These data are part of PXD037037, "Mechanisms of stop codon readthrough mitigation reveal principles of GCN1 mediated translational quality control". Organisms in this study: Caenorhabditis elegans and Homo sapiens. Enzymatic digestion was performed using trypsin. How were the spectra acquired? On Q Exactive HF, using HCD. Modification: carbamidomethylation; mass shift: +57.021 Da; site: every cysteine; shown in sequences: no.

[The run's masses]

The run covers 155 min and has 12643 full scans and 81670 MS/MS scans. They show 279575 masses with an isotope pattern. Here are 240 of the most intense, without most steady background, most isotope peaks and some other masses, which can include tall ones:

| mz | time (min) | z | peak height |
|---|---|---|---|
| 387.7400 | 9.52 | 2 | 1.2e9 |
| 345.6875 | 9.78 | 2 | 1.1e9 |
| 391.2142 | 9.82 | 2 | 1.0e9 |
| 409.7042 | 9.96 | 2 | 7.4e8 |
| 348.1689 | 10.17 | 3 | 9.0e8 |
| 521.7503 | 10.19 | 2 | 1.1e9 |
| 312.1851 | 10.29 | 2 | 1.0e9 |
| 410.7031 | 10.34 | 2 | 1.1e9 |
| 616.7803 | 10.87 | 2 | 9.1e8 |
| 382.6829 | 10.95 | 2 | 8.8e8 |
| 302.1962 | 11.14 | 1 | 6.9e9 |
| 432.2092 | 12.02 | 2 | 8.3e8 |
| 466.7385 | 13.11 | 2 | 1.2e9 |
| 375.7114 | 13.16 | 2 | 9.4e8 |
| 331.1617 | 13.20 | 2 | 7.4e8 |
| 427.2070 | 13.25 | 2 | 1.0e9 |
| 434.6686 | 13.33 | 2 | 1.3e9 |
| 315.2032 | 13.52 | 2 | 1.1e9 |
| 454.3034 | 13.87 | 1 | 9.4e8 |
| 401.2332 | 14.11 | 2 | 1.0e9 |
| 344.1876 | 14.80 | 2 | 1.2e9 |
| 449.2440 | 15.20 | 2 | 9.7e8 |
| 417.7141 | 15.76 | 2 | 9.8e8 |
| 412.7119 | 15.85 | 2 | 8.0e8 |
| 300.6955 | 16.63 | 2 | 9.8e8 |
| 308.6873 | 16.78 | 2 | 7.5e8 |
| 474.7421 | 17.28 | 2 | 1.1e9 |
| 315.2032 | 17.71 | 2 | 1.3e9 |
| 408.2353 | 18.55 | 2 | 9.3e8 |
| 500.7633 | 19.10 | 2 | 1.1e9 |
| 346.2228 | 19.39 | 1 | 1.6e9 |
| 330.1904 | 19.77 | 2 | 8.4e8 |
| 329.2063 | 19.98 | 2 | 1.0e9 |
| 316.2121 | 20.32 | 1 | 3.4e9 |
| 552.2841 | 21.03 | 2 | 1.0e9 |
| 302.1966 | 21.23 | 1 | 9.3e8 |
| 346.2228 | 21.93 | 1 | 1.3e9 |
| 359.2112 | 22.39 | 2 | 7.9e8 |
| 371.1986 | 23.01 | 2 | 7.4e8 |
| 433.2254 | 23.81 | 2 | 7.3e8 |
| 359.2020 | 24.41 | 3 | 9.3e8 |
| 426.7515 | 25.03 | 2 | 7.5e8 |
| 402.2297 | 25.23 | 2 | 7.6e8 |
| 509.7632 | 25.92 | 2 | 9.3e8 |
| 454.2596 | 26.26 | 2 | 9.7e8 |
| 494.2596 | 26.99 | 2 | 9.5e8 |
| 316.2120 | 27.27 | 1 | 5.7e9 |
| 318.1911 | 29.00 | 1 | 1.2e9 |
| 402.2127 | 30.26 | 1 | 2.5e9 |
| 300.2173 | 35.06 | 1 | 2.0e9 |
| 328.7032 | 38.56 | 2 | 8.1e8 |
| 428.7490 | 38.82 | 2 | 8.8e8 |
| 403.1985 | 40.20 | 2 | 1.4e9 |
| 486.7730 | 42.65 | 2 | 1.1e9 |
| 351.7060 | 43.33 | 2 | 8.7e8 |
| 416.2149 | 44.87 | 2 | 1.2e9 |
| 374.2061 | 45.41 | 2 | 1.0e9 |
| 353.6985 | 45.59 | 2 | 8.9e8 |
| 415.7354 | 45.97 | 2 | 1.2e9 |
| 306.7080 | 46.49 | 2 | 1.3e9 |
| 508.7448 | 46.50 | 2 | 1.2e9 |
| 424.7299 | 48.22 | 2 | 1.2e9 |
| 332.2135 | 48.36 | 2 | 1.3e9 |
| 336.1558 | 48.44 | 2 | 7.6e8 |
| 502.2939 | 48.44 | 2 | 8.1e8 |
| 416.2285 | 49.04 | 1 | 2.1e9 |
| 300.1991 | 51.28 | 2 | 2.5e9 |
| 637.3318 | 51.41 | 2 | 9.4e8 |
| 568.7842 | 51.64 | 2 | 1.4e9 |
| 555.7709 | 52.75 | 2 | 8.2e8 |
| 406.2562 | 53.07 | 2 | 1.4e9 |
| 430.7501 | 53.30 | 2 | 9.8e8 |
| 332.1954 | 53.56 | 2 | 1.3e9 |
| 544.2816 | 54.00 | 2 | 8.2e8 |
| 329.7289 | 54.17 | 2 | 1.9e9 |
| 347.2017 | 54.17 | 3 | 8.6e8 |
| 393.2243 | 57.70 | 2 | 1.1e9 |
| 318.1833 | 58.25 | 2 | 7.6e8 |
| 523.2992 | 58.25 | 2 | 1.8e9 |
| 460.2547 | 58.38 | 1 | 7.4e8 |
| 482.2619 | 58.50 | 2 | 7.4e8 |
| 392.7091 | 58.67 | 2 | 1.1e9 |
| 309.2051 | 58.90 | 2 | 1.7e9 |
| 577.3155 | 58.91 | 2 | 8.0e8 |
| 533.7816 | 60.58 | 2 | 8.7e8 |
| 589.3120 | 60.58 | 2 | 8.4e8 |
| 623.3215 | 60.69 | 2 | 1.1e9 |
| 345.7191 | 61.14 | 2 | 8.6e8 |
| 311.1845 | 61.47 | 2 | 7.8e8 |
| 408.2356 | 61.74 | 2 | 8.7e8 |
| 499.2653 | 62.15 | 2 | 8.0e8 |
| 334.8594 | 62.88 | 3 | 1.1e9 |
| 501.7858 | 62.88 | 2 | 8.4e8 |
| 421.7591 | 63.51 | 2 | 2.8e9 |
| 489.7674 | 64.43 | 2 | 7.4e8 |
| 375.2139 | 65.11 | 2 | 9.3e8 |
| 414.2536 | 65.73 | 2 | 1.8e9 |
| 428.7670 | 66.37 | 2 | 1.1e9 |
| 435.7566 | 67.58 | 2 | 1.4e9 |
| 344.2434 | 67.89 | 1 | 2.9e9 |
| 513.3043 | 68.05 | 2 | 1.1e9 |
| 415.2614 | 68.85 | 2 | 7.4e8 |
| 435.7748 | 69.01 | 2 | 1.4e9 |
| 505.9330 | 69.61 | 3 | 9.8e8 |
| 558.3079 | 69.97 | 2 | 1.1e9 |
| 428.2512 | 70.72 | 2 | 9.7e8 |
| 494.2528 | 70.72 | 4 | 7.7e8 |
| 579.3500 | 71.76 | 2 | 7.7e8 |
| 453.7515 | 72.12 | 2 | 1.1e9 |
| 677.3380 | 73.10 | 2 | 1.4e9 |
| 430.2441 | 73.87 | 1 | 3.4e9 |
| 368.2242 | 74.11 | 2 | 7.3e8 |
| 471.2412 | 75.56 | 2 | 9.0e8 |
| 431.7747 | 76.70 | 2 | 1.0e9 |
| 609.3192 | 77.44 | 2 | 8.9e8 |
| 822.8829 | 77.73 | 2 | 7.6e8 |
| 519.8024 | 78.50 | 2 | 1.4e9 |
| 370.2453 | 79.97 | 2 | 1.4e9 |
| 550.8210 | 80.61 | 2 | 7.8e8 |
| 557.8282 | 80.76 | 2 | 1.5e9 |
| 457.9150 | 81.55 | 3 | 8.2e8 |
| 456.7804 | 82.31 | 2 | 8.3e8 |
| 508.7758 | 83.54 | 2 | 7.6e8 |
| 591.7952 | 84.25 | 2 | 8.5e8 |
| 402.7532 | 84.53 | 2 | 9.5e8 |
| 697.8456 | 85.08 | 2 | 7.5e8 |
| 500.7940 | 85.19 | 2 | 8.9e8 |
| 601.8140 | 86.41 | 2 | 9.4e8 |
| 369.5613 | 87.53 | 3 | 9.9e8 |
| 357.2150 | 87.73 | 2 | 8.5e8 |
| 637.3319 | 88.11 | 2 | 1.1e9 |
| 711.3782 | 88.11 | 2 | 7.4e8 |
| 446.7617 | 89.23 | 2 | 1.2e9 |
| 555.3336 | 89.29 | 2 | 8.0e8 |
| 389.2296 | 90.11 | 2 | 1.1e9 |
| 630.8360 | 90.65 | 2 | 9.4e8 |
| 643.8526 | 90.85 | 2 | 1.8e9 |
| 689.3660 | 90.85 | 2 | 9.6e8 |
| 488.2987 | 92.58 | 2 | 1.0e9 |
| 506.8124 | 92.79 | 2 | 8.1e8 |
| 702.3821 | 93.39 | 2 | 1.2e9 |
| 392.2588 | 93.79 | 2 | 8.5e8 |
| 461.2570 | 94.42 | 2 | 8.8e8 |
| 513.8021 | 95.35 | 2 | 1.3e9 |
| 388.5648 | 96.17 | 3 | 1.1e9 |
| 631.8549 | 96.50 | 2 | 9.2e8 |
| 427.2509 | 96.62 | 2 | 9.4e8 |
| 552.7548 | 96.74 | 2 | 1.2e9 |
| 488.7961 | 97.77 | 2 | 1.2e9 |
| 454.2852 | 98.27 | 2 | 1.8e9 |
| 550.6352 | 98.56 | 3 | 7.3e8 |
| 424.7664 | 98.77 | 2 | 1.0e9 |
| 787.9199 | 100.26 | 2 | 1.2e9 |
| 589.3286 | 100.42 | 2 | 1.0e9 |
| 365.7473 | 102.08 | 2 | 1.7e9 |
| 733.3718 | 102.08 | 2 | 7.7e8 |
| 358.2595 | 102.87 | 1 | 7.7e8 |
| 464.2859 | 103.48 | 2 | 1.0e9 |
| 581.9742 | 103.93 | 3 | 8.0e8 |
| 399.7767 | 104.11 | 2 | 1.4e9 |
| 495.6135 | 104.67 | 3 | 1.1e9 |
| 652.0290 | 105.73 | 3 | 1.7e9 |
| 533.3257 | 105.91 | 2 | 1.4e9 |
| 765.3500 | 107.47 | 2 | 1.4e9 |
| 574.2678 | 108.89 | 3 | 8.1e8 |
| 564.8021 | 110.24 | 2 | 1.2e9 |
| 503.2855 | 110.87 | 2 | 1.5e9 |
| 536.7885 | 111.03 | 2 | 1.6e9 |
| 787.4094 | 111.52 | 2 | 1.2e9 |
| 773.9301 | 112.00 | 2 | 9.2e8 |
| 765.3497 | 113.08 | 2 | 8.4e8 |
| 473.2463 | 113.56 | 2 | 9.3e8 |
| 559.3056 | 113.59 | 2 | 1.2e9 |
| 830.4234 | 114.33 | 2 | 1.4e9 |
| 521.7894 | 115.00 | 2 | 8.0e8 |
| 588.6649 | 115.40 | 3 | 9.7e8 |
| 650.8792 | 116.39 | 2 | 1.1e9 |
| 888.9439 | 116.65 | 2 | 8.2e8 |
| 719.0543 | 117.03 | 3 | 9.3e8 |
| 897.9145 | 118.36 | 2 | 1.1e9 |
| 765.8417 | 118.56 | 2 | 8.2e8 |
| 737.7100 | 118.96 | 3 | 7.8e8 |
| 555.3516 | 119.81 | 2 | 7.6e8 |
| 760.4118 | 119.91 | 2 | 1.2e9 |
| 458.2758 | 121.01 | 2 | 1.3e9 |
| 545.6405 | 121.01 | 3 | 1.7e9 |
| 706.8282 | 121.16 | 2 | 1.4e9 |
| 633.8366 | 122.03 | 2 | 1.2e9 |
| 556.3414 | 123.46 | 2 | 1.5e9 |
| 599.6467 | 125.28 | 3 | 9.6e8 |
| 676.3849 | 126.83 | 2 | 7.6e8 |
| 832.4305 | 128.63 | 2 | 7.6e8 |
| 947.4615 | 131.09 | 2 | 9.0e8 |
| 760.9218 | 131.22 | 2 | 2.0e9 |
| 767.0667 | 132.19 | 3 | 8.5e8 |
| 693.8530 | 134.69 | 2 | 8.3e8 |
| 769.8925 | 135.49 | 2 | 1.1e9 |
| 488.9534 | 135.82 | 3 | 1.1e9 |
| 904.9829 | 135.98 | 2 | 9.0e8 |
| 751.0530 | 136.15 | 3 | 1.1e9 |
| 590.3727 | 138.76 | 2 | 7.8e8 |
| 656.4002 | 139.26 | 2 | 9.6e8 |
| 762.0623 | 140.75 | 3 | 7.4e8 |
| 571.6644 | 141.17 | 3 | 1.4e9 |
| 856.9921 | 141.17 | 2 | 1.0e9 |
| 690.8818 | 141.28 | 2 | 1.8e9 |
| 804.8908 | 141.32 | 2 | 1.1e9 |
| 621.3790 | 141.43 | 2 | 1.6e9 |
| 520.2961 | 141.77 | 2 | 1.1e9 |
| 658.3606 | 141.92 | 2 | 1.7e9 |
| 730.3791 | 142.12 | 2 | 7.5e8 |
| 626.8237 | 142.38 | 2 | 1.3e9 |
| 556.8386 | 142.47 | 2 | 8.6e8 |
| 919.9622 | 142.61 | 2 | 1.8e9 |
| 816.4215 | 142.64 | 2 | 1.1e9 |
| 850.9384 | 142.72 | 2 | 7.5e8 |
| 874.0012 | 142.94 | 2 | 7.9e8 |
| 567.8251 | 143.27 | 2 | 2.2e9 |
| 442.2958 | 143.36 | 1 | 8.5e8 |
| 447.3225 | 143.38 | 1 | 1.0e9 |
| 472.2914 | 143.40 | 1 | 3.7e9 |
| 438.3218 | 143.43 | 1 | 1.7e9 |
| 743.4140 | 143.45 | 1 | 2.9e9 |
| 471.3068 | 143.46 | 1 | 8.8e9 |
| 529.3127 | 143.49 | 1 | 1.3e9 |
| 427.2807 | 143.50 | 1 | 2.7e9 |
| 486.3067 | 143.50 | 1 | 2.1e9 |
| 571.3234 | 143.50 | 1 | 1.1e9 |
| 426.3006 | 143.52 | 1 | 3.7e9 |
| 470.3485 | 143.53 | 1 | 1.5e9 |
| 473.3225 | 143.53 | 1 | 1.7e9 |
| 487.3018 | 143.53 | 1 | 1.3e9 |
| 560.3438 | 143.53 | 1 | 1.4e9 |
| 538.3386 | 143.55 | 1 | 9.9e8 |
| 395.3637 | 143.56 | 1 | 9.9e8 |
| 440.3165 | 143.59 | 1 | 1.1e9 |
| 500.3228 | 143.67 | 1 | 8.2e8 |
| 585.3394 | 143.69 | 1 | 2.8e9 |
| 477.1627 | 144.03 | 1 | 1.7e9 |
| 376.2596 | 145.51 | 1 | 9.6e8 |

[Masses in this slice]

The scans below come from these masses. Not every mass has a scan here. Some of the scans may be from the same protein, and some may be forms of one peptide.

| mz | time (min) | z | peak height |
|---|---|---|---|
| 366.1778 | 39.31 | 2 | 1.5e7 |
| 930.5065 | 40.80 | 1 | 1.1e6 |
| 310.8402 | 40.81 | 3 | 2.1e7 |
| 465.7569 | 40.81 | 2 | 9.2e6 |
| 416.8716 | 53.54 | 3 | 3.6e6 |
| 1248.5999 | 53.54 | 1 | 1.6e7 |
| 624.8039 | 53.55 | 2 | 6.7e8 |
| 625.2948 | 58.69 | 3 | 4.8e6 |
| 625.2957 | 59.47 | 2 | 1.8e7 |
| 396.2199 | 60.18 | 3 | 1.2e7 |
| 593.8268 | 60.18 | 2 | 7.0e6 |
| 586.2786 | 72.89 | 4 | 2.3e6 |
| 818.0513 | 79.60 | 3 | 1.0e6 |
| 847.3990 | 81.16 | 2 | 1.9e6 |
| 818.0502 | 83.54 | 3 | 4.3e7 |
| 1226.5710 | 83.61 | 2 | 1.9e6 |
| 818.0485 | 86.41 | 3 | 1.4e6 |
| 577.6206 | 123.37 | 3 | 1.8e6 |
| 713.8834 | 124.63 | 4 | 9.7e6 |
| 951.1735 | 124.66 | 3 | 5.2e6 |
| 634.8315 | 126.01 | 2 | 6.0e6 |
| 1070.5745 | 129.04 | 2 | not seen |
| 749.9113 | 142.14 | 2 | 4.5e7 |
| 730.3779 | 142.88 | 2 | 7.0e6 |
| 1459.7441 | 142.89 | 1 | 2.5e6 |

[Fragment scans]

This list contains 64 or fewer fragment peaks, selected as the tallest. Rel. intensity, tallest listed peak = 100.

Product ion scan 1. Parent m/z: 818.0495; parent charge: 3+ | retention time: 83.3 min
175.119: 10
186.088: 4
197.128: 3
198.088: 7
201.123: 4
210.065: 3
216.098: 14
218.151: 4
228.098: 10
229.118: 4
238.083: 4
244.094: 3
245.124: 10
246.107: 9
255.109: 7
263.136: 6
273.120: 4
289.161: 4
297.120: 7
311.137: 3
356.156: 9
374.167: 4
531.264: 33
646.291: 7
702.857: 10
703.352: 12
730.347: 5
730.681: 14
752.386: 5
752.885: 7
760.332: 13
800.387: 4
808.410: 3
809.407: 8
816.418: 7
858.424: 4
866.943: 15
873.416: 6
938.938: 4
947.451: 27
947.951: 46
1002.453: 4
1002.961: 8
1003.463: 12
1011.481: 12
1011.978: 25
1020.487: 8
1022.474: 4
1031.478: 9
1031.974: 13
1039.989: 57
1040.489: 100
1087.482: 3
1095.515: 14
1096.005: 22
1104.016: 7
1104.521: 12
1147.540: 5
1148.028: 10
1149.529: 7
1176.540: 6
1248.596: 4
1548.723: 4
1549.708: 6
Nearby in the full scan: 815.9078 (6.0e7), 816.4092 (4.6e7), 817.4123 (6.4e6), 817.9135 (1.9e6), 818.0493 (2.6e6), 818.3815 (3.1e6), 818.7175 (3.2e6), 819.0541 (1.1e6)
First choice: TGSQGQ[+0.9840]CTQVRVEFINDQNNR (85%); alternatively TGSQGQCTQ[+0.9840]VRVEFINDQNNR (10%)
Protein: Small ribosomal subunit protein eS28 (rps-28, Q95Y04)
Explained peaks, assuming the first: 1040.489 y17++ iso1, 1039.989 y17++, 531.264 y4+, 1011.978 y16++ iso1, 866.943 y14++, 216.098 int(SQ), 760.332 y6+, 1031.974 y17-NH3++ iso1, 1104.521 y18++ iso1, 1011.481 y16++, 703.352 y11++ iso1, 1003.463 y8-NH3+, 702.857 y11++, 228.098 b3-H2O+, 175.119 y1+, 1031.478 y17-NH3++, 356.156 b4-H2O+, 246.107 b3+, 1020.487 y8+, 1002.961 y16-NH3++, 255.109 int(GSQ-H2O), 1104.016 y18++, 816.418 y13++, 752.885 y12++ iso1, 646.291 y5+, 1149.529 y9+, 198.088 int(SQ-H2O), 873.416 y7+, 752.386 y12++, 1147.540 y19++, 273.120 int(GSQ), 374.167 b4+, 186.088 int(QG), 201.123 int(VE-CO), 1248.596 y10+, 289.161 y2+, 858.424 y14-NH3++, 229.118 int(VE), 244.094 int(DQ)

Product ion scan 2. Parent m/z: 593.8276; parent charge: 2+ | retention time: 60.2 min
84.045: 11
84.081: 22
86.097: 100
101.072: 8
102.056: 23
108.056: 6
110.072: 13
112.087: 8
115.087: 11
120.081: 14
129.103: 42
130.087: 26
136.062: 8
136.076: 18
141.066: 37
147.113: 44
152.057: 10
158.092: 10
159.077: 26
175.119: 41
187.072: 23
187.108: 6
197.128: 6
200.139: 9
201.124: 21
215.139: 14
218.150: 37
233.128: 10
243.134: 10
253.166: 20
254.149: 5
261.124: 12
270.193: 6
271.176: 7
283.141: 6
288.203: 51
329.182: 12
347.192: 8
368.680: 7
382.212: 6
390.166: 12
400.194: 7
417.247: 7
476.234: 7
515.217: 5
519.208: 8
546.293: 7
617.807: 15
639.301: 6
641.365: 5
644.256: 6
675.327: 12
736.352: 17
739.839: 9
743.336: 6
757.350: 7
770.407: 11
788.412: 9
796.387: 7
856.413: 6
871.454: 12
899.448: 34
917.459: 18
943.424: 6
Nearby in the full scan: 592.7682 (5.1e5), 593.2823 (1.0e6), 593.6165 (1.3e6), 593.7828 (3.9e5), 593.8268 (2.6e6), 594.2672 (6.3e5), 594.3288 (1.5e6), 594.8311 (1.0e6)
First choice: LRELEEELR (99%)
Protein: Trans-sialidase (unc-44, Q17489)
Explained peaks: 86.097 imm. L/I, 288.203 y2+, 175.119 y1+, 899.448 b7+, 102.056 imm. E, 253.166 b2-NH3+, 917.459 y7+, 675.327 y5+, 871.454 a7+, 84.045 imm. E-H2O, 770.407 b6+, 158.092 y1-NH3+, 788.412 y6+, 112.087 imm. R-NH3, 271.176 y2-NH3+, 546.293 y4+, 417.247 y3+, 382.212 b3-NH3+, 270.193 b2+, 641.365 b5+
Apparently also in the isolation window: ADLEDQRDVPYEEAK [z=3] - 147.113 y1+, 187.072 b2+, 218.150 y2+, 347.192 y3+, 476.234 y4+, 639.301 y5+, 736.352 y6+

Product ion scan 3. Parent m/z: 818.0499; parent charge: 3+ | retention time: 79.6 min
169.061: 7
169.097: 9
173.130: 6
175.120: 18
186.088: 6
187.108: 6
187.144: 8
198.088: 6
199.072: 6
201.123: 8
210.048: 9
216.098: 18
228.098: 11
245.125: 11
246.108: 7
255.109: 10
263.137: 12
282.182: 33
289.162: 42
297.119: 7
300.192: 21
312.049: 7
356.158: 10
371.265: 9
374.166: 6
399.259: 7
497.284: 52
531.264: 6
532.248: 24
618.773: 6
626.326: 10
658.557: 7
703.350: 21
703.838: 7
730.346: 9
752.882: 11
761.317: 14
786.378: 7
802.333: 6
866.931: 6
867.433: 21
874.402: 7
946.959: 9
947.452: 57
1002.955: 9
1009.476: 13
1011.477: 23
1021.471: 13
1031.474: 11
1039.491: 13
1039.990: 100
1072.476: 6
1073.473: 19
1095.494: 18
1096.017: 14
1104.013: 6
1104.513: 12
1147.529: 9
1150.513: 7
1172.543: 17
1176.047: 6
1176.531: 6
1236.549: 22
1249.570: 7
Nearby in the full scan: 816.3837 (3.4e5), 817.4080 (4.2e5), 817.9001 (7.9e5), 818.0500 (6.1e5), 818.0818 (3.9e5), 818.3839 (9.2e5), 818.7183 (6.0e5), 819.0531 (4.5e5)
The same precursor as scan 1, but 4 min earlier. A modification may sit on another residue here, which would move the fragments between the two sites. Recurring here: that scan's b3+, b4+, y1+, y2+, y16++, y17++, y18++ and y19++.
First choice: TGSQGQCTQVRVEFINDQN[+0.9840]NR (90%)
Protein: Small ribosomal subunit protein eS28 (rps-28, Q95Y04)
Explained peaks: 1039.990 y17++, 947.452 y15++, 289.162 y2+, 532.248 y4+, 1011.477 y16++, 867.433 y14++, 703.350 y11++, 1073.473 b19-H2O++, 1095.494 y18-NH3++, 175.120 y1+, 216.098 int(SQ), 761.317 y6+, 1021.471 y8+, 1104.513 y18++ iso1, 228.098 b3-H2O+, 752.882 y12++, 1031.474 y17-NH3++, 356.158 b4-H2O+, 1002.955 y16-NH3++, 1147.529 y19++, 1150.513 y9+, 874.402 y7+, 1249.570 y10+, 246.108 b3+, 1104.013 y18++, 198.088 int(SQ-H2O), 186.088 int(QG), 1176.047 y20++, 374.166 b4+

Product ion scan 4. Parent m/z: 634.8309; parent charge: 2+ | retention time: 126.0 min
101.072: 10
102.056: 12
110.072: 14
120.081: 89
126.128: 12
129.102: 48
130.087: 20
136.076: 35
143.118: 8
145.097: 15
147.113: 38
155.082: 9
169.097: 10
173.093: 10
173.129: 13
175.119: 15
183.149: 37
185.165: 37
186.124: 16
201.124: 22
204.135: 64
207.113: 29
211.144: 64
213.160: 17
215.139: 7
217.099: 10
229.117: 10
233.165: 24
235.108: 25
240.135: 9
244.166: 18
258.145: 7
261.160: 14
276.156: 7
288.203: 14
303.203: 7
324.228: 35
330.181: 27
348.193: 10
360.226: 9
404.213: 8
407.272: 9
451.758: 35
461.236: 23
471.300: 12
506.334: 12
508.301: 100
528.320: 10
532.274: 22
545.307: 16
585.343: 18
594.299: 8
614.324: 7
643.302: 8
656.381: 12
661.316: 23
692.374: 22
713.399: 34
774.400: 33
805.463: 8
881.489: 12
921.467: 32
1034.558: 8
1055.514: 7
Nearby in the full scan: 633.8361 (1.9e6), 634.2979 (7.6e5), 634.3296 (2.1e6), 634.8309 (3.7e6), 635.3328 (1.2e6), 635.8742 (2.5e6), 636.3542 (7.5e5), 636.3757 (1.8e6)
First choice: FSIFLEAGGAEK (99%)
Protein: Trans-sialidase (unc-44, Q17489)
Explained peaks: 120.081 imm. F, 129.102 y1-H2O+, 147.113 y1+, 774.400 y8+, 921.467 y9+, 207.113 a2+, 330.181 b3-H2O+, 235.108 b2+, 461.236 y5+, 661.316 y7+, 532.274 y6+, 130.087 y1-NH3+, 102.056 imm. E, 348.193 b3+, 217.099 b2-H2O+, 404.213 y4+, 1034.558 y10+, 643.302 y7-H2O+, 258.145 y2-H2O+, 276.156 y2+

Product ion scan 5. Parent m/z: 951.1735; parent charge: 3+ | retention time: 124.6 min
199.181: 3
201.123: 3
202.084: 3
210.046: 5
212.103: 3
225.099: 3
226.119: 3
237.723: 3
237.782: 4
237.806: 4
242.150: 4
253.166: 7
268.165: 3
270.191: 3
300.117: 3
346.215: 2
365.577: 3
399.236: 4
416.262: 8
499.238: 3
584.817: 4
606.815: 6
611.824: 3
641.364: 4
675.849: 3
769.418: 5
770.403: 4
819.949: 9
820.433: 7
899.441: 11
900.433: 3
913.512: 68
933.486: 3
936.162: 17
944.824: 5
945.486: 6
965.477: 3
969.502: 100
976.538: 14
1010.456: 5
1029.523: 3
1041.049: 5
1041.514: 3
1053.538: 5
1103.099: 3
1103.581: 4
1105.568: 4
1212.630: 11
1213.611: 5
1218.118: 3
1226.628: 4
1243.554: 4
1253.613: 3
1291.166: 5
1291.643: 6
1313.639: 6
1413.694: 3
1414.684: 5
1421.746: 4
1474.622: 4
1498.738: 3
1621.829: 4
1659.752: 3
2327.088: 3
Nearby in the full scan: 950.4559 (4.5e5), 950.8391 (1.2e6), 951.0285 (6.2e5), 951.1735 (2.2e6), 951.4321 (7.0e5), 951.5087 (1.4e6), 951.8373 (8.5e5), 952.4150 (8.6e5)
First choice: LRELEEELRAAGAVTPSDPAVTEAVAR at M+1 (90%)
Protein: Trans-sialidase (unc-44, Q17489)
Explained peaks: 969.502 b18++, 913.512 y9+, 976.538 y20++, 899.441 b7+, 1212.630 y12+, 819.949 b15++, 416.262 y4+, 253.166 b2-NH3+, 606.815 y12++, 1053.538 b20++, 1041.049 y21++, 944.824 p-H2O+++, 769.418 b14++, 1291.166 y25++, 584.817 b9++, 770.403 b6+, 399.236 b3+, 242.150 int(AVA), 1105.568 y22++, 1226.628 y24++, 1421.746 b13-NH3+, 641.364 b5+, 1621.829 b15-NH3+, 675.849 b12-NH3++, 201.123 int(VT), 268.165 int(PAV), 1218.118 b23++, 1103.099 b21++, 611.824 b10-NH3++, 300.117 int(PSD), 270.191 b2+

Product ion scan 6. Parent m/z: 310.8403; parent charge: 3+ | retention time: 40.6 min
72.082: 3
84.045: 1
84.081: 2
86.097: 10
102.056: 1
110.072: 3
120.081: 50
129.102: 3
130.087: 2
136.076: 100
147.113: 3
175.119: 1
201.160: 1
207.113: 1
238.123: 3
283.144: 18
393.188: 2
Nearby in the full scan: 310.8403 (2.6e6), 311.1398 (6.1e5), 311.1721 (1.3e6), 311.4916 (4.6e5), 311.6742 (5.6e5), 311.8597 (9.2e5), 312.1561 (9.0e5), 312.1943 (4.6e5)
First choice: LESFHVAK (60%)
Protein: Electron transfer flavoprotein subunit beta (etfb-1, Q9TXI4), if the peptide is right
Explained peaks: 120.081 imm. F, 86.097 imm. L/I, 72.082 imm. V, 110.072 imm. H, 147.113 y1+, 129.102 y1-H2O+, 84.081 imm. K-NH3, 130.087 y1-NH3+, 84.045 imm. E-H2O, 102.056 imm. E

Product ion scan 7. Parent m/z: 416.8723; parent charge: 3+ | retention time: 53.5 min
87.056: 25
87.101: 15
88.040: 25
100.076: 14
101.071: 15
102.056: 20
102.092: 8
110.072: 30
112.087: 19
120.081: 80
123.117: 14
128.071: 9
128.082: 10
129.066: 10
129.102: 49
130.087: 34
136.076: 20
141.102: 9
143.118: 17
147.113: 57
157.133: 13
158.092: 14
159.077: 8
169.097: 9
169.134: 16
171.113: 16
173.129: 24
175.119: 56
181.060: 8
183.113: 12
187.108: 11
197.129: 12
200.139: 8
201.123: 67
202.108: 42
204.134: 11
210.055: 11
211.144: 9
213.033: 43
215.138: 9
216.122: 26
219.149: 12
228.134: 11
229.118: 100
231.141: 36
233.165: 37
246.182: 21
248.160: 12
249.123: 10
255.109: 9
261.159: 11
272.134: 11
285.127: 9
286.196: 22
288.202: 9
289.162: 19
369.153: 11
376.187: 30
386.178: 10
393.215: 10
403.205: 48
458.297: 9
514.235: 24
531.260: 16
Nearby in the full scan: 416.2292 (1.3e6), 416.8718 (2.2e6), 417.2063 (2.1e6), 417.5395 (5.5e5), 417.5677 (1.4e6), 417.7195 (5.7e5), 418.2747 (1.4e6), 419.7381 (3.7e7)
Against scan 1, this peptide measures about 1203.53 Da lighter. Recurring here: scan 1's y1+, y2+ and y4+.
First choice: VEFINDQNNR (99%)
Protein: Small ribosomal subunit protein eS28 (rps-28, Q95Y04)
Explained peaks: 229.118 b2+, 120.081 imm. F, 201.123 a2+, 175.119 y1+, 403.205 y3+, 202.108 y3++, 376.187 b3+, 87.056 imm. N, 88.040 imm. D, 514.235 y4-NH3+, 102.056 imm. E, 289.162 y2+, 112.087 imm. R-NH3, 531.260 y4+, 101.071 imm. Q, 158.092 y1-NH3+, 272.134 y2-NH3+, 386.178 y3-NH3+

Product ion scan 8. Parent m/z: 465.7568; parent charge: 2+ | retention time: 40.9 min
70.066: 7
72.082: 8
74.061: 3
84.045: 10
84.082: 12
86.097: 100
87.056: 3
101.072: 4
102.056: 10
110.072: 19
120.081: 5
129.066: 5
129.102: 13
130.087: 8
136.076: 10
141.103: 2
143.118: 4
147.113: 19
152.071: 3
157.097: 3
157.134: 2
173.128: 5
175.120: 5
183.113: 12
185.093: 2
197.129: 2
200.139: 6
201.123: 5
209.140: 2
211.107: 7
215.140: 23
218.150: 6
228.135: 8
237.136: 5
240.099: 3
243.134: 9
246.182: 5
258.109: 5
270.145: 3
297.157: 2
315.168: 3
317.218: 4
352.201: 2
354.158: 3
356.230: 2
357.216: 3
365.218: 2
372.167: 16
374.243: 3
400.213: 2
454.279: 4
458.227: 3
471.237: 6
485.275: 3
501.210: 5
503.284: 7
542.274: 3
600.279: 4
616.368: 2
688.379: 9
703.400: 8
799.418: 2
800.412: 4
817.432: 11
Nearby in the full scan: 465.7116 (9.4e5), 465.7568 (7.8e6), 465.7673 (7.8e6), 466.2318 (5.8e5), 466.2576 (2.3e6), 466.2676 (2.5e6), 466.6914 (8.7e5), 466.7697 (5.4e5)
First choice: LESFHVAK (99%)
Protein: Electron transfer flavoprotein subunit beta (etfb-1, Q9TXI4)
Explained peaks: 86.097 imm. L/I, 215.140 a2+, 110.072 imm. H, 147.113 y1+, 372.167 int(SFH), 129.102 y1-H2O+, 84.082 imm. K-NH3, 84.045 imm. E-H2O, 102.056 imm. E, 243.134 b2+, 688.379 y6+, 130.087 y1-NH3+, 72.082 imm. V, 471.237 int(SFHV), 218.150 y2+, 200.139 y2-H2O+, 201.123 y2-NH3+, 120.081 imm. F, 237.136 int(HV), 501.210 int(ESFH), 454.279 y4+, 317.218 y3+, 354.158 int(SFH-H2O), 799.418 y7-H2O+, 400.213 y7-H2O++, 209.140 int(HV-CO)

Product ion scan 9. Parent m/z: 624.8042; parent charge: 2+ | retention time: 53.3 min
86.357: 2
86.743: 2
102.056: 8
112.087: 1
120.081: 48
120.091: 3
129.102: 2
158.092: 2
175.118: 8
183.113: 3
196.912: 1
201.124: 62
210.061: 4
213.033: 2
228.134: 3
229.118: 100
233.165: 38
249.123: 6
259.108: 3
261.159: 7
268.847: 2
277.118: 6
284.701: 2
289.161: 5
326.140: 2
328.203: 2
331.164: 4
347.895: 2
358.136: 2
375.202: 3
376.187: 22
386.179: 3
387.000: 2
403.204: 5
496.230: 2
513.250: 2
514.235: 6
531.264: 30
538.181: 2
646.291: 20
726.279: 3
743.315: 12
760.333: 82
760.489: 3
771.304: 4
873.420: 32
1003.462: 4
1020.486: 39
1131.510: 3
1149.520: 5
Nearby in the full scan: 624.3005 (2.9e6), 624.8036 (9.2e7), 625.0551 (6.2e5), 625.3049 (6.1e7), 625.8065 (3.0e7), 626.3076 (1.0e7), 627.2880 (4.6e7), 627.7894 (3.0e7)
Same neutral mass as scan 7, in a different charge state and at about the same time. Recurring here: scan 7's b2+, b3+, y1+, y2+, y3+ and y4+.
First choice: VEFINDQNNR (99%)
Protein: Small ribosomal subunit protein eS28 (rps-28, Q95Y04)
Explained peaks: 229.118 b2+, 760.333 y6+, 201.124 a2+, 120.081 imm. F, 1020.486 y8+, 233.165 int(FI-CO), 873.420 y7+, 531.264 y4+, 376.187 b3+, 646.291 y5+, 102.056 imm. E, 175.118 y1+, 261.159 int(FI), 277.118 int(EF), 514.235 y4-NH3+, 249.123 int(EF-CO), 1149.520 y9+, 403.204 y3+, 289.161 y2+, 1003.462 y8-NH3+, 228.134 int(IN), 375.202 int(FIN), 1131.510 y9-H2O+, 259.108 int(EF-H2O), 386.179 y3-NH3+, 358.136 int(NDQ), 158.092 y1-NH3+, 513.250 y4-H2O+, 112.087 imm. R-NH3

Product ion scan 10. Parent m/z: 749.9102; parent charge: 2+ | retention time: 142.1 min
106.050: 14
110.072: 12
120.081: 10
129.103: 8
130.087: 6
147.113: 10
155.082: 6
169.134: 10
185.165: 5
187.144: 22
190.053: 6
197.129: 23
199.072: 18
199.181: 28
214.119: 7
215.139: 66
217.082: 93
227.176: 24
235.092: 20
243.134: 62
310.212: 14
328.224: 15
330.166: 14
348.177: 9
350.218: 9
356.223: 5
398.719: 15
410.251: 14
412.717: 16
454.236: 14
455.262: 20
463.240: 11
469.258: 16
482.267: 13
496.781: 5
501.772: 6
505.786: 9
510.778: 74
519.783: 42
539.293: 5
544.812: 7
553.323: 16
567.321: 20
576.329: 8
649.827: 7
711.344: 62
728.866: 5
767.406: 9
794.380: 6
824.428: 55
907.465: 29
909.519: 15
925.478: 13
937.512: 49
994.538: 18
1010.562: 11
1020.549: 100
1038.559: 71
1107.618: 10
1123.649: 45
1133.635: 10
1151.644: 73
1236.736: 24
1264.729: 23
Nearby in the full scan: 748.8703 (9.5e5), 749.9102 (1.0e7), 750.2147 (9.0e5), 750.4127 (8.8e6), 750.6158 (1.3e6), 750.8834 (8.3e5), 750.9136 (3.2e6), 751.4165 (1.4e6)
First choice: GPVREGDILTLLES (99%)
Protein: Small ribosomal subunit protein eS28 (rps-28, Q95Y04)
Explained peaks: 1020.549 b10-H2O+, 217.082 y2-H2O+, 510.778 b10-H2O++, 1151.644 b11+, 1038.559 b10+, 215.139 int(LT), 711.344 b7+, 243.134 int(LE), 824.428 b8+, 937.512 b9+, 1123.649 a11+, 519.783 b10++, 199.181 int(IL-CO), 227.176 int(IL), 1236.736 a12+, 1264.729 b12+, 197.129 int(PV), 187.144 int(LT-CO), 567.321 b11-H2O++, 235.092 y2+, 412.717 b8++, 469.258 b9++, 328.224 int(ILT), 909.519 a9+, 106.050 y1+, 330.166 y3-H2O+, 410.251 b4+, 310.212 int(ILT-H2O), 1010.562 a10+, 169.134 int(PV-CO), 1133.635 b11-H2O+, 348.177 y3+, 576.329 b11++, 155.082 b2+, 539.293 b5+

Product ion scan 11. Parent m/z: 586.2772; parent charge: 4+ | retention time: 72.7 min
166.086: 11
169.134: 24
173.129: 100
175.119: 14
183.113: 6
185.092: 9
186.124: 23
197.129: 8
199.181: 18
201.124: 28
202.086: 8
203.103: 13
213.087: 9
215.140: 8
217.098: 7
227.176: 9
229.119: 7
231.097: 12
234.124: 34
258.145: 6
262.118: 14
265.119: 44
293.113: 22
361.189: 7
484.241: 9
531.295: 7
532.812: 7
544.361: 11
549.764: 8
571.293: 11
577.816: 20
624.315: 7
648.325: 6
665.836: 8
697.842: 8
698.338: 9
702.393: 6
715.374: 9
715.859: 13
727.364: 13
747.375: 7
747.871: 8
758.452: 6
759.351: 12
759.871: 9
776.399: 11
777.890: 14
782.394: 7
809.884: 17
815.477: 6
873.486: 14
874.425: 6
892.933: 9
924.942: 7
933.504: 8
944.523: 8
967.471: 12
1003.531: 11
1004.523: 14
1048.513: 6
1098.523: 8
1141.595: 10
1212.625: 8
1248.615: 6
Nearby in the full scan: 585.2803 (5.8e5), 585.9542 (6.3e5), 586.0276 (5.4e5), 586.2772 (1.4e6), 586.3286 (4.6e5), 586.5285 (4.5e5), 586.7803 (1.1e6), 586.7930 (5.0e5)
First choice: TVYETETSAM[+15.9949]AHMDVDQIRK at M+1 (99%)
Protein: Trans-sialidase (unc-44, Q17489)
Explained peaks: 173.129 a2+, 201.124 b2+, 809.884 y14++, 1004.523 y8+, 873.486 y7+, 777.890 y14-CH4SO++, 715.859 y12++, 759.351 y13++, 544.361 y4+, 571.293 y9++, 1141.595 y9+, 1212.625 y10+, 924.942 y16++, 874.425 y15++, 183.113 b2-H2O+, 758.452 y6+

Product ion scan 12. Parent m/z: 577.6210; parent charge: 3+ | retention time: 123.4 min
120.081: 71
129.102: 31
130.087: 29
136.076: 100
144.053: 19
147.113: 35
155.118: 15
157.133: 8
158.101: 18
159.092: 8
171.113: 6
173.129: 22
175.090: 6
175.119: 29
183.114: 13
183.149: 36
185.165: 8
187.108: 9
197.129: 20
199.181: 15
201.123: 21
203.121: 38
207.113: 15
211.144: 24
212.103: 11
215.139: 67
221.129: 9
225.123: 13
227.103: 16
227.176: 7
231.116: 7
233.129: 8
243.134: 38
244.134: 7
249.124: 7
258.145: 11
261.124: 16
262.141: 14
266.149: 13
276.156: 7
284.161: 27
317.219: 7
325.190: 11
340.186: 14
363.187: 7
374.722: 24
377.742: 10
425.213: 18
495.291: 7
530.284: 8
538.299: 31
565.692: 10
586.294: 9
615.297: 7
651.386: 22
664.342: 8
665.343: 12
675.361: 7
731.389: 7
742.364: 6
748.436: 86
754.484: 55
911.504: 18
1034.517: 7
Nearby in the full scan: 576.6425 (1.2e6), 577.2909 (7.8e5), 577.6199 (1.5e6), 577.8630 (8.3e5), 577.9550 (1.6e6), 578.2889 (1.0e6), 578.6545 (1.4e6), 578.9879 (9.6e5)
First choice: MVTDLHDMLALQTDK (90%)
Protein: SH3 domain-containing protein (abi-1, Q10929)
Explained peaks: 203.121 a2+, 147.113 y1+, 129.102 y1-H2O+, 130.087 y1-NH3+, 262.141 y2+, 586.294 y10++, 231.116 b2+, 363.187 y3+, 1034.517 y9+, 675.361 y6+, 742.364 y13-NH3++
Apparently also in the isolation window: ELYPLLSYR [z=2] - 175.119 y1+, 243.134 b2+, 425.213 y3+, 538.299 y4+, 651.386 y5+, 748.436 y6+, 911.504 y7+

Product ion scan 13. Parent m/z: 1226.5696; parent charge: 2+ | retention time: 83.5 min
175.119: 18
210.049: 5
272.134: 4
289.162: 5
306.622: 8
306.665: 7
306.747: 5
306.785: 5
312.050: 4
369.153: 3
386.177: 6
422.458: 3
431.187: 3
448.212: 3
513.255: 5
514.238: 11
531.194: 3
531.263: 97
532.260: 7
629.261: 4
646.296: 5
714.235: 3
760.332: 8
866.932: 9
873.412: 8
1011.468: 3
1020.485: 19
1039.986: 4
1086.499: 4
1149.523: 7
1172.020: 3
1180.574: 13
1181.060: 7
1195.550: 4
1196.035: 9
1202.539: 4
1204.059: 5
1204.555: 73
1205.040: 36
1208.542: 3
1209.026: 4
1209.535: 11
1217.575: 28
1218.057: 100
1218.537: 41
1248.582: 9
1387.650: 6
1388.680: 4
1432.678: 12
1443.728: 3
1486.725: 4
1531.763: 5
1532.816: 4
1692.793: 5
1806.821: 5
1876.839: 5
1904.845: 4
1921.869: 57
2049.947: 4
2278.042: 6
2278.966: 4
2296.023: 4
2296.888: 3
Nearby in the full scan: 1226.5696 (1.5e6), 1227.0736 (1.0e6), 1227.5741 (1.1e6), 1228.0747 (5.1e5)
Same neutral mass as scan 1, at another charge and at about the same time. Shared peaks include that scan's y6+, y7+, y8+, y9+, y10+, y14++, y16++ and y17++.
First choice: TGSQGQ[+0.9840]CTQVRVEFINDQNNR (55%); alternatively TGSQGQCTQ[+0.9840]VRVEFINDQNNR (45%)
Protein: Small ribosomal subunit protein eS28 (rps-28, Q95Y04)
Explained peaks, assuming the first: 1218.057 p-NH3++, 531.263 y4+, 1204.555 b11+, 1921.869 b17+, 1217.575 p-H2O++, 1020.485 y8+, 175.119 y1+, 514.238 y4-NH3+, 1248.582 y10+, 866.932 y14++, 760.332 y6+, 873.412 y7+, 1149.523 y9+, 1387.650 y11-NH3+, 386.177 y3-NH3+, 2278.042 b20+, 646.296 y5+, 1806.821 b16+, 1692.793 b15+, 289.162 y2+, 513.255 y4-H2O+, 272.134 y2-NH3+, 1486.725 y12-NH3+, 629.261 y5-NH3+, 1039.986 y17++, 1904.845 b17-NH3+, 2049.947 b18+, 431.187 b5+, 1011.468 y16++

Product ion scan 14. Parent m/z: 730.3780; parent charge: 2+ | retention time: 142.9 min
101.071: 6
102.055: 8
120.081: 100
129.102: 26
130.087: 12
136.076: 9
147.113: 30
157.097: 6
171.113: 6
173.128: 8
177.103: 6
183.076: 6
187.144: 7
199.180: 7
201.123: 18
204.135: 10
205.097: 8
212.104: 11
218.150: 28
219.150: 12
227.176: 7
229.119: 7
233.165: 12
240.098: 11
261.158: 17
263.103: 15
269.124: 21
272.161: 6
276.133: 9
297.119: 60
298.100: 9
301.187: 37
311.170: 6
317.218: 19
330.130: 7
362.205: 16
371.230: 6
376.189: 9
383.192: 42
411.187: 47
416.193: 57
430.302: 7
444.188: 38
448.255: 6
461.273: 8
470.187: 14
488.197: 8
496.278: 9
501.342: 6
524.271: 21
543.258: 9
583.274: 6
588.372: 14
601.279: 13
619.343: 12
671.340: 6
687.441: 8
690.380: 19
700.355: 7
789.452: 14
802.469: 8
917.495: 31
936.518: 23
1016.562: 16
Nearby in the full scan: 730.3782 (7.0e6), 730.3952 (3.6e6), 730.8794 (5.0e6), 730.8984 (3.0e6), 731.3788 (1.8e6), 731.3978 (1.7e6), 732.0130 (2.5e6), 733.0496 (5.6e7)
First choice: [-17.0265]-QAGGFVDDVSALVAK (99%)
Protein: Electron transfer flavoprotein subunit beta (etfb-1, Q9TXI4)
Explained peaks: 120.081 imm. F, 297.119 b4+, 416.193 a5+, 444.188 b5+, 917.495 y9+, 147.113 y1+, 218.150 y2+, 129.102 y1-H2O+, 269.124 a4+, 317.218 y3+, 201.123 y2-NH3+, 1016.562 y10+, 588.372 y6+, 130.087 y1-NH3+, 212.104 a3+, 240.098 b3+, 543.258 b6+, 205.097 int(GF), 802.469 y8+, 687.441 y7+, 430.302 y4+, 330.130 int(VDD), 171.113 int(VA), 183.076 b2+, 177.103 int(GF-CO), 272.161 int(SAL), 501.342 y5+, 101.071 imm. Q, 371.230 int(VSAL)

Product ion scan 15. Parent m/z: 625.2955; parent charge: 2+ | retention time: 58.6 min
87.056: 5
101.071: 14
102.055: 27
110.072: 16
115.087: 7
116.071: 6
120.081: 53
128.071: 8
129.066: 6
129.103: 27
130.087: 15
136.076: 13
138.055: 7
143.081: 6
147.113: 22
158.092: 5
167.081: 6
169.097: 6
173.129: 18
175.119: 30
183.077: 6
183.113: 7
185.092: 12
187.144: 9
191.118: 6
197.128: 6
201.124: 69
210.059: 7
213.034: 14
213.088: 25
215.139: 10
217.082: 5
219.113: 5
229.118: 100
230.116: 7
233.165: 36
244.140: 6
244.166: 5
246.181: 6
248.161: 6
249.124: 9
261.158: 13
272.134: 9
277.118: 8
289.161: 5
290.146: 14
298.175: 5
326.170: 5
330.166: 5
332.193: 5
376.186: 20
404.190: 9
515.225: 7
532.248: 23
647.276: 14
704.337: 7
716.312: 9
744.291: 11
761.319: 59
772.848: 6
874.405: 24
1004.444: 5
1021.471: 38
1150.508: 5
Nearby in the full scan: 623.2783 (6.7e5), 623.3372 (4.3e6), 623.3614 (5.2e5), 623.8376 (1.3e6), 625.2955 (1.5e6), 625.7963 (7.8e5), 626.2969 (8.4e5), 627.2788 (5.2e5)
Relative to scan 7, the neutral mass is about 0.98 Da heavier. Shared peaks include that scan's b2+, b3+, y1+ and y2+. Moved by the same mass: that scan's y3+ to 404.190, y4+ to 532.248.
First choice: VEFINDQN[+0.9840]NR (50%); alternatively VEFINDQNN[+0.9840]R (45%)
Protein: Small ribosomal subunit protein eS28 (rps-28, Q95Y04)
Explained peaks, assuming the first: 229.118 b2+, 201.124 a2+, 761.319 y6+, 120.081 imm. F, 1021.471 y8+, 175.119 y1+, 102.055 imm. E, 874.405 y7+, 532.248 y4+, 376.186 b3+, 647.276 y5+, 101.071 imm. Q, 744.291 y6-NH3+, 404.190 y3+, 272.134 y2-NH3+, 249.124 int(EF-CO), 277.118 int(EF), 515.225 y4-NH3+, 158.092 y1-NH3+, 87.056 imm. N, 289.161 y2+, 1150.508 y9+, 1004.444 y8-NH3+

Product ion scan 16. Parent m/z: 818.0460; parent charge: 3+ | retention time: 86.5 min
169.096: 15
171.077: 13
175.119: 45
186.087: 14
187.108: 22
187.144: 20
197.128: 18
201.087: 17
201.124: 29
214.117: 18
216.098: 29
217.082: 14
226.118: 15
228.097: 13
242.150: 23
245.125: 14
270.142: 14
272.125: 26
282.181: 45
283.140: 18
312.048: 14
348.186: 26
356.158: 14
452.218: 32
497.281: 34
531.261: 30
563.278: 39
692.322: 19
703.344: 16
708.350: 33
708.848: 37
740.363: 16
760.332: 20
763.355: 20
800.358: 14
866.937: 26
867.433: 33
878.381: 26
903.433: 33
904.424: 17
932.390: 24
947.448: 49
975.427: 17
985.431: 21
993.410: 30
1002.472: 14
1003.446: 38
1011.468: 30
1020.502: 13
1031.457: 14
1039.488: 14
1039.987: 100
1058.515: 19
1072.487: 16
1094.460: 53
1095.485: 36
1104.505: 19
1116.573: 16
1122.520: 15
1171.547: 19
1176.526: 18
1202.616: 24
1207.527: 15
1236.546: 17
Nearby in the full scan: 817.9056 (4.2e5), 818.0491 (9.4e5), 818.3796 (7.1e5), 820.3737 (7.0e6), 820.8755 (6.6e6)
First choice: ITGGGNTSDEAIQLTDDAESQNSK at M+1 (80%)
Explained peaks: 1094.460 y10+, 563.278 y5+, 1003.446 b11+, 993.410 y9+, 216.098 int(TGG), 878.381 y8+, 348.186 y3+, 932.390 b10+, 985.431 b11-H2O+, 187.144 a2+, 763.355 y7+, 692.322 y6+, 197.128 b2-H2O+, 1207.527 y11+

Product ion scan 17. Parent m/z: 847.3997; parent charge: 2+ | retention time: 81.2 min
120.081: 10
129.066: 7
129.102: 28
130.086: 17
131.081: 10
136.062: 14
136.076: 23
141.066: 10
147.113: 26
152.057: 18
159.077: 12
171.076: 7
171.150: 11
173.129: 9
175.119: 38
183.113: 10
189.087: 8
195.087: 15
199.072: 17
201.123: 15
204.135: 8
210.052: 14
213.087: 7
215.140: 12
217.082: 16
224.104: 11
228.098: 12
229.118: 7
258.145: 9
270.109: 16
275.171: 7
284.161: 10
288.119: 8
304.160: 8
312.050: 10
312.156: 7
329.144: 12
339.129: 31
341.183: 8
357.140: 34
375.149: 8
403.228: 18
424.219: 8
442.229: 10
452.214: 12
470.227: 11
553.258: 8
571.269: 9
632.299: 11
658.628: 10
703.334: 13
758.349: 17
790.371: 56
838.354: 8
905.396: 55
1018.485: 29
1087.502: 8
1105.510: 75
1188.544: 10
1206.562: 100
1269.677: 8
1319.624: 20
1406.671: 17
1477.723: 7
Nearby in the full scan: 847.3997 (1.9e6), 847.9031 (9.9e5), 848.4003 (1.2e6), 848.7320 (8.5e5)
First choice: ESASLTSLDSANDVER (99%)
Protein: Proteasome component Ecm29 N-terminal domain-containing protein (ecps-1, Q18983)
Explained peaks: 1206.562 y11+, 1105.510 y10+, 790.371 y7+, 905.396 y8+, 175.119 y1+, 357.140 b4-H2O+, 1018.485 y9+, 1319.624 y12+, 403.228 y3+, 1406.671 y13+, 199.072 b2-H2O+, 270.109 b3-H2O+, 217.082 b2+, 201.123 int(SL), 703.334 y6+, 159.077 int(SA), 215.140 int(LT), 329.144 int(NDV), 632.299 y5+, 470.227 b5-H2O+, 183.113 int(SL-H2O), 131.081 int(SA-CO), 1188.544 y11-H2O+, 141.066 int(SA-H2O), 571.269 b6-H2O+, 173.129 int(SL-CO), 304.160 y2+, 1087.502 y10-H2O+, 553.258 y10++, 375.149 b4+, 189.087 a2+, 288.119 b3+, 229.118 int(LD), 1477.723 y14+

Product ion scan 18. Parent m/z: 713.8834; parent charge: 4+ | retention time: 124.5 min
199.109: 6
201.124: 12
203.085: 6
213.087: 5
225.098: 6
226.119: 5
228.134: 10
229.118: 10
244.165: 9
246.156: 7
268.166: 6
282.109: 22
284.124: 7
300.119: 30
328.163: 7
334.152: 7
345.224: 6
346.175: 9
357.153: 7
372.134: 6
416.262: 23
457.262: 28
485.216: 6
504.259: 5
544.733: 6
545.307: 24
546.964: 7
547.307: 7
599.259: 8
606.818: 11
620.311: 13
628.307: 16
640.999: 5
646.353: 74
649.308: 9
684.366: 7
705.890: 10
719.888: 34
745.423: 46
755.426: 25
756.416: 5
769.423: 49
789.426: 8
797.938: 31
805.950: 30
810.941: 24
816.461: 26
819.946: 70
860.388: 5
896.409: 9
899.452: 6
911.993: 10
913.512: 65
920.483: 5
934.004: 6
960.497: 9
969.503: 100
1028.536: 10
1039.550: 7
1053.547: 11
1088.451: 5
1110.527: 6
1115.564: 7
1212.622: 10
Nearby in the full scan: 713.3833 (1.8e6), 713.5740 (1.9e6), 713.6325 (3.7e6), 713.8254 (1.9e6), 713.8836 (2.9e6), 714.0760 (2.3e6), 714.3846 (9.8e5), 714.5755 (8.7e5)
First choice: LRELEEELRAAGAVTPSDPAVTEAVAR at M+2 (99%)
Protein: Trans-sialidase (unc-44, Q17489)
Explained peaks: 969.503 b18++, 646.353 y6+, 819.946 b15++, 913.512 y9+, 769.423 b14++, 745.423 y7+, 719.888 b13++, 300.119 int(PSD), 457.262 y9++, 816.461 y8+, 545.307 y5+, 810.941 b15-H2O++, 416.262 y4+, 282.109 int(PSD-H2O), 201.124 int(VT), 606.818 y12++, 1053.547 b20++, 1028.536 y10+, 228.134 int(GAV), 911.993 b17++, 1212.622 y12+, 960.497 b18-H2O++, 246.156 y2+, 546.964 b15+++, 1115.564 y11+, 284.124 int(DPA), 684.366 b12++, 345.224 y3+, 268.166 int(PAV), 899.452 b7+, 199.109 int(TP), 213.087 int(DP)

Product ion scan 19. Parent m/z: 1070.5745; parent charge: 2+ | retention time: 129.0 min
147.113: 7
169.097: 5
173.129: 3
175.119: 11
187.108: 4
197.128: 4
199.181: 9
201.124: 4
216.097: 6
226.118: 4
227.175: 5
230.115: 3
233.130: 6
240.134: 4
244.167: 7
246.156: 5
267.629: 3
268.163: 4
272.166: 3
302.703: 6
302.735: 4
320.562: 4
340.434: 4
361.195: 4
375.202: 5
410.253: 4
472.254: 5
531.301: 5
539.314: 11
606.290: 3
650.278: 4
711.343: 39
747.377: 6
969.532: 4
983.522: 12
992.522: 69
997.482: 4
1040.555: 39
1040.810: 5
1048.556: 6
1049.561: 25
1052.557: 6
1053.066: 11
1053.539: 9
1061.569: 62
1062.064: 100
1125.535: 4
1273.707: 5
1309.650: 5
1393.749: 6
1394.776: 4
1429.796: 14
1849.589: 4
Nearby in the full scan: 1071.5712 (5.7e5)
Relative to scan 10, the neutral mass is about 641.33 Da heavier. The peaks in common include scan 10's b4+ and b7+. Moved by the same mass: that scan's y1+ to 747.377 (y6+ here).
First choice: GPVREGDILTLLESEREAR (90%)
Protein: Small ribosomal subunit protein eS28 (rps-28, Q95Y04)
Explained peaks: 1062.064 p-NH3++, 1061.569 p-H2O++, 711.343 b7+, 1429.796 y12+, 983.522 b18++, 175.119 y1+, 199.181 int(IL-CO), 747.377 y6+, 246.156 y2+, 227.175 int(IL), 531.301 y4+, 375.202 y3+, 197.128 int(PV), 410.253 b4+

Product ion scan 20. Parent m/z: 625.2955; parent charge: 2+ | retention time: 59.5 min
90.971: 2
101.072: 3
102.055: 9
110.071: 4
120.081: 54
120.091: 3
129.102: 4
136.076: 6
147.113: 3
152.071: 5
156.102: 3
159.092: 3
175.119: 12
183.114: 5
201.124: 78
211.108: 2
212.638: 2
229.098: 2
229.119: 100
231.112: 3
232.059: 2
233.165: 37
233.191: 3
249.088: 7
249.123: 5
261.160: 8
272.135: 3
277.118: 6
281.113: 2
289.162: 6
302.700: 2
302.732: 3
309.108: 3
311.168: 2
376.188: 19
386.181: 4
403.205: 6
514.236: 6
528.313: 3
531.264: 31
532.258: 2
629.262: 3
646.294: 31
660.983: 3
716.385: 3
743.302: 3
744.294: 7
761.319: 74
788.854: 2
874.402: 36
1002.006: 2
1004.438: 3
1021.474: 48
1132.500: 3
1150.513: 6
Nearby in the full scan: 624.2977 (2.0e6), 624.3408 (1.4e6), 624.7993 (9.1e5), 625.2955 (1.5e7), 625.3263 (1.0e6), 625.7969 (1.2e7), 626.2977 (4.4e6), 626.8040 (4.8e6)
Against scan 7, the neutral mass is about 0.98 Da heavier. The peaks in common include scan 7's b2+, b3+, y1+, y2+, y3+ and y4+.
First choice: VEFIN[+0.9840]DQNNR (99%)
Protein: Small ribosomal subunit protein eS28 (rps-28, Q95Y04)
Explained peaks: 229.119 b2+, 201.124 a2+, 761.319 y6+, 120.081 imm. F, 1021.474 y8+, 233.165 int(FI-CO), 874.402 y7+, 531.264 y4+, 646.294 y5+, 376.188 b3+, 175.119 y1+, 102.055 imm. E, 261.160 int(FI), 744.294 y6-NH3+, 1150.513 y9+, 403.205 y3+, 514.236 y4-NH3+, 277.118 int(EF), 289.162 y2+, 249.123 int(EF-CO), 386.181 y3-NH3+, 272.135 y2-NH3+, 1132.500 y9-H2O+, 1004.438 y8-NH3+, 629.262 y5-NH3+, 101.072 imm. Q, 743.302 y6-H2O+, 211.108 b2-H2O+

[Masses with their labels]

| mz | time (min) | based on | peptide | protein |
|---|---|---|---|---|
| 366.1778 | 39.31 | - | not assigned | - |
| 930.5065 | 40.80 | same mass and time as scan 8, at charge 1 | LESFHVAK | etfb-1 |
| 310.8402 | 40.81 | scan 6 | LESFHVAK (uncertain) | etfb-1, if the peptide is right |
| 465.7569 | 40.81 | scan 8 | LESFHVAK | etfb-1 |
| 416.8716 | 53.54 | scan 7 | VEFINDQNNR | rps-28 |
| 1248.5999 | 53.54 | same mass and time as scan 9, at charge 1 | VEFINDQNNR | rps-28 |
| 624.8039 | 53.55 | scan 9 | VEFINDQNNR | rps-28 |
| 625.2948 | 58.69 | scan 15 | VEFINDQN[+0.9840]NR (site uncertain) | rps-28 |
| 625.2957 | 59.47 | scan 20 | VEFIN[+0.9840]DQNNR | rps-28 |
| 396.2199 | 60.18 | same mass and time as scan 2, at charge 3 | LRELEEELR | unc-44 |
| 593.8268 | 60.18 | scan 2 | LRELEEELR | unc-44 |
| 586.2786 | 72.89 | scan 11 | TVYETETSAM[+15.9949]AHMDVDQIRK at M+1 | unc-44 |
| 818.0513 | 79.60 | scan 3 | TGSQGQCTQVRVEFINDQN[+0.9840]NR | rps-28 |
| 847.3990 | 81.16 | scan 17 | ESASLTSLDSANDVER | ecps-1 |
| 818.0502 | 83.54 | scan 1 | TGSQGQ[+0.9840]CTQVRVEFINDQNNR (site uncertain) | rps-28 |
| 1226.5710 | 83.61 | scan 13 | TGSQGQ[+0.9840]CTQVRVEFINDQNNR (site uncertain) | rps-28 |
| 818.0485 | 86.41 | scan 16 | ITGGGNTSDEAIQLTDDAESQNSK at M+1 (uncertain) | - |
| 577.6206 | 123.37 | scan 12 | MVTDLHDMLALQTDK | abi-1 |
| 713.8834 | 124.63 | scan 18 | LRELEEELRAAGAVTPSDPAVTEAVAR at M+2 | unc-44 |
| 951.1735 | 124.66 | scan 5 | LRELEEELRAAGAVTPSDPAVTEAVAR at M+1 | unc-44 |
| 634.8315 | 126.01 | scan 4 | FSIFLEAGGAEK | unc-44 |
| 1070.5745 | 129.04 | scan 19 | GPVREGDILTLLESEREAR | rps-28 |
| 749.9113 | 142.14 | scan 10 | GPVREGDILTLLES | rps-28 |
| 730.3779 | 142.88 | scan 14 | [-17.0265]-QAGGFVDDVSALVAK | etfb-1 |
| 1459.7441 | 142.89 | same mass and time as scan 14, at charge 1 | [-17.0265]-QAGGFVDDVSALVAK | etfb-1 |

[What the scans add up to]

- Scans 1, 3, 7, 9, 10, 13, 15, 19 and 20: 4 peptides of Small ribosomal subunit protein eS28 (rps-28, Q95Y04). These scans cover residues 16-36 and 44-62 of its 65 residues.
- Scans 2, 4, 5, 11 and 18: 4 peptides of Trans-sialidase (unc-44, Q17489). These scans cover residues 65-76, 176-202 and 228-247 of its 317 residues.
- Scans 8 and 14: 2 peptides of Electron transfer flavoprotein subunit beta (etfb-1, Q9TXI4). These scans cover residues 96-103 and 232-246 of its 255 residues. Scan 6 may belong here too.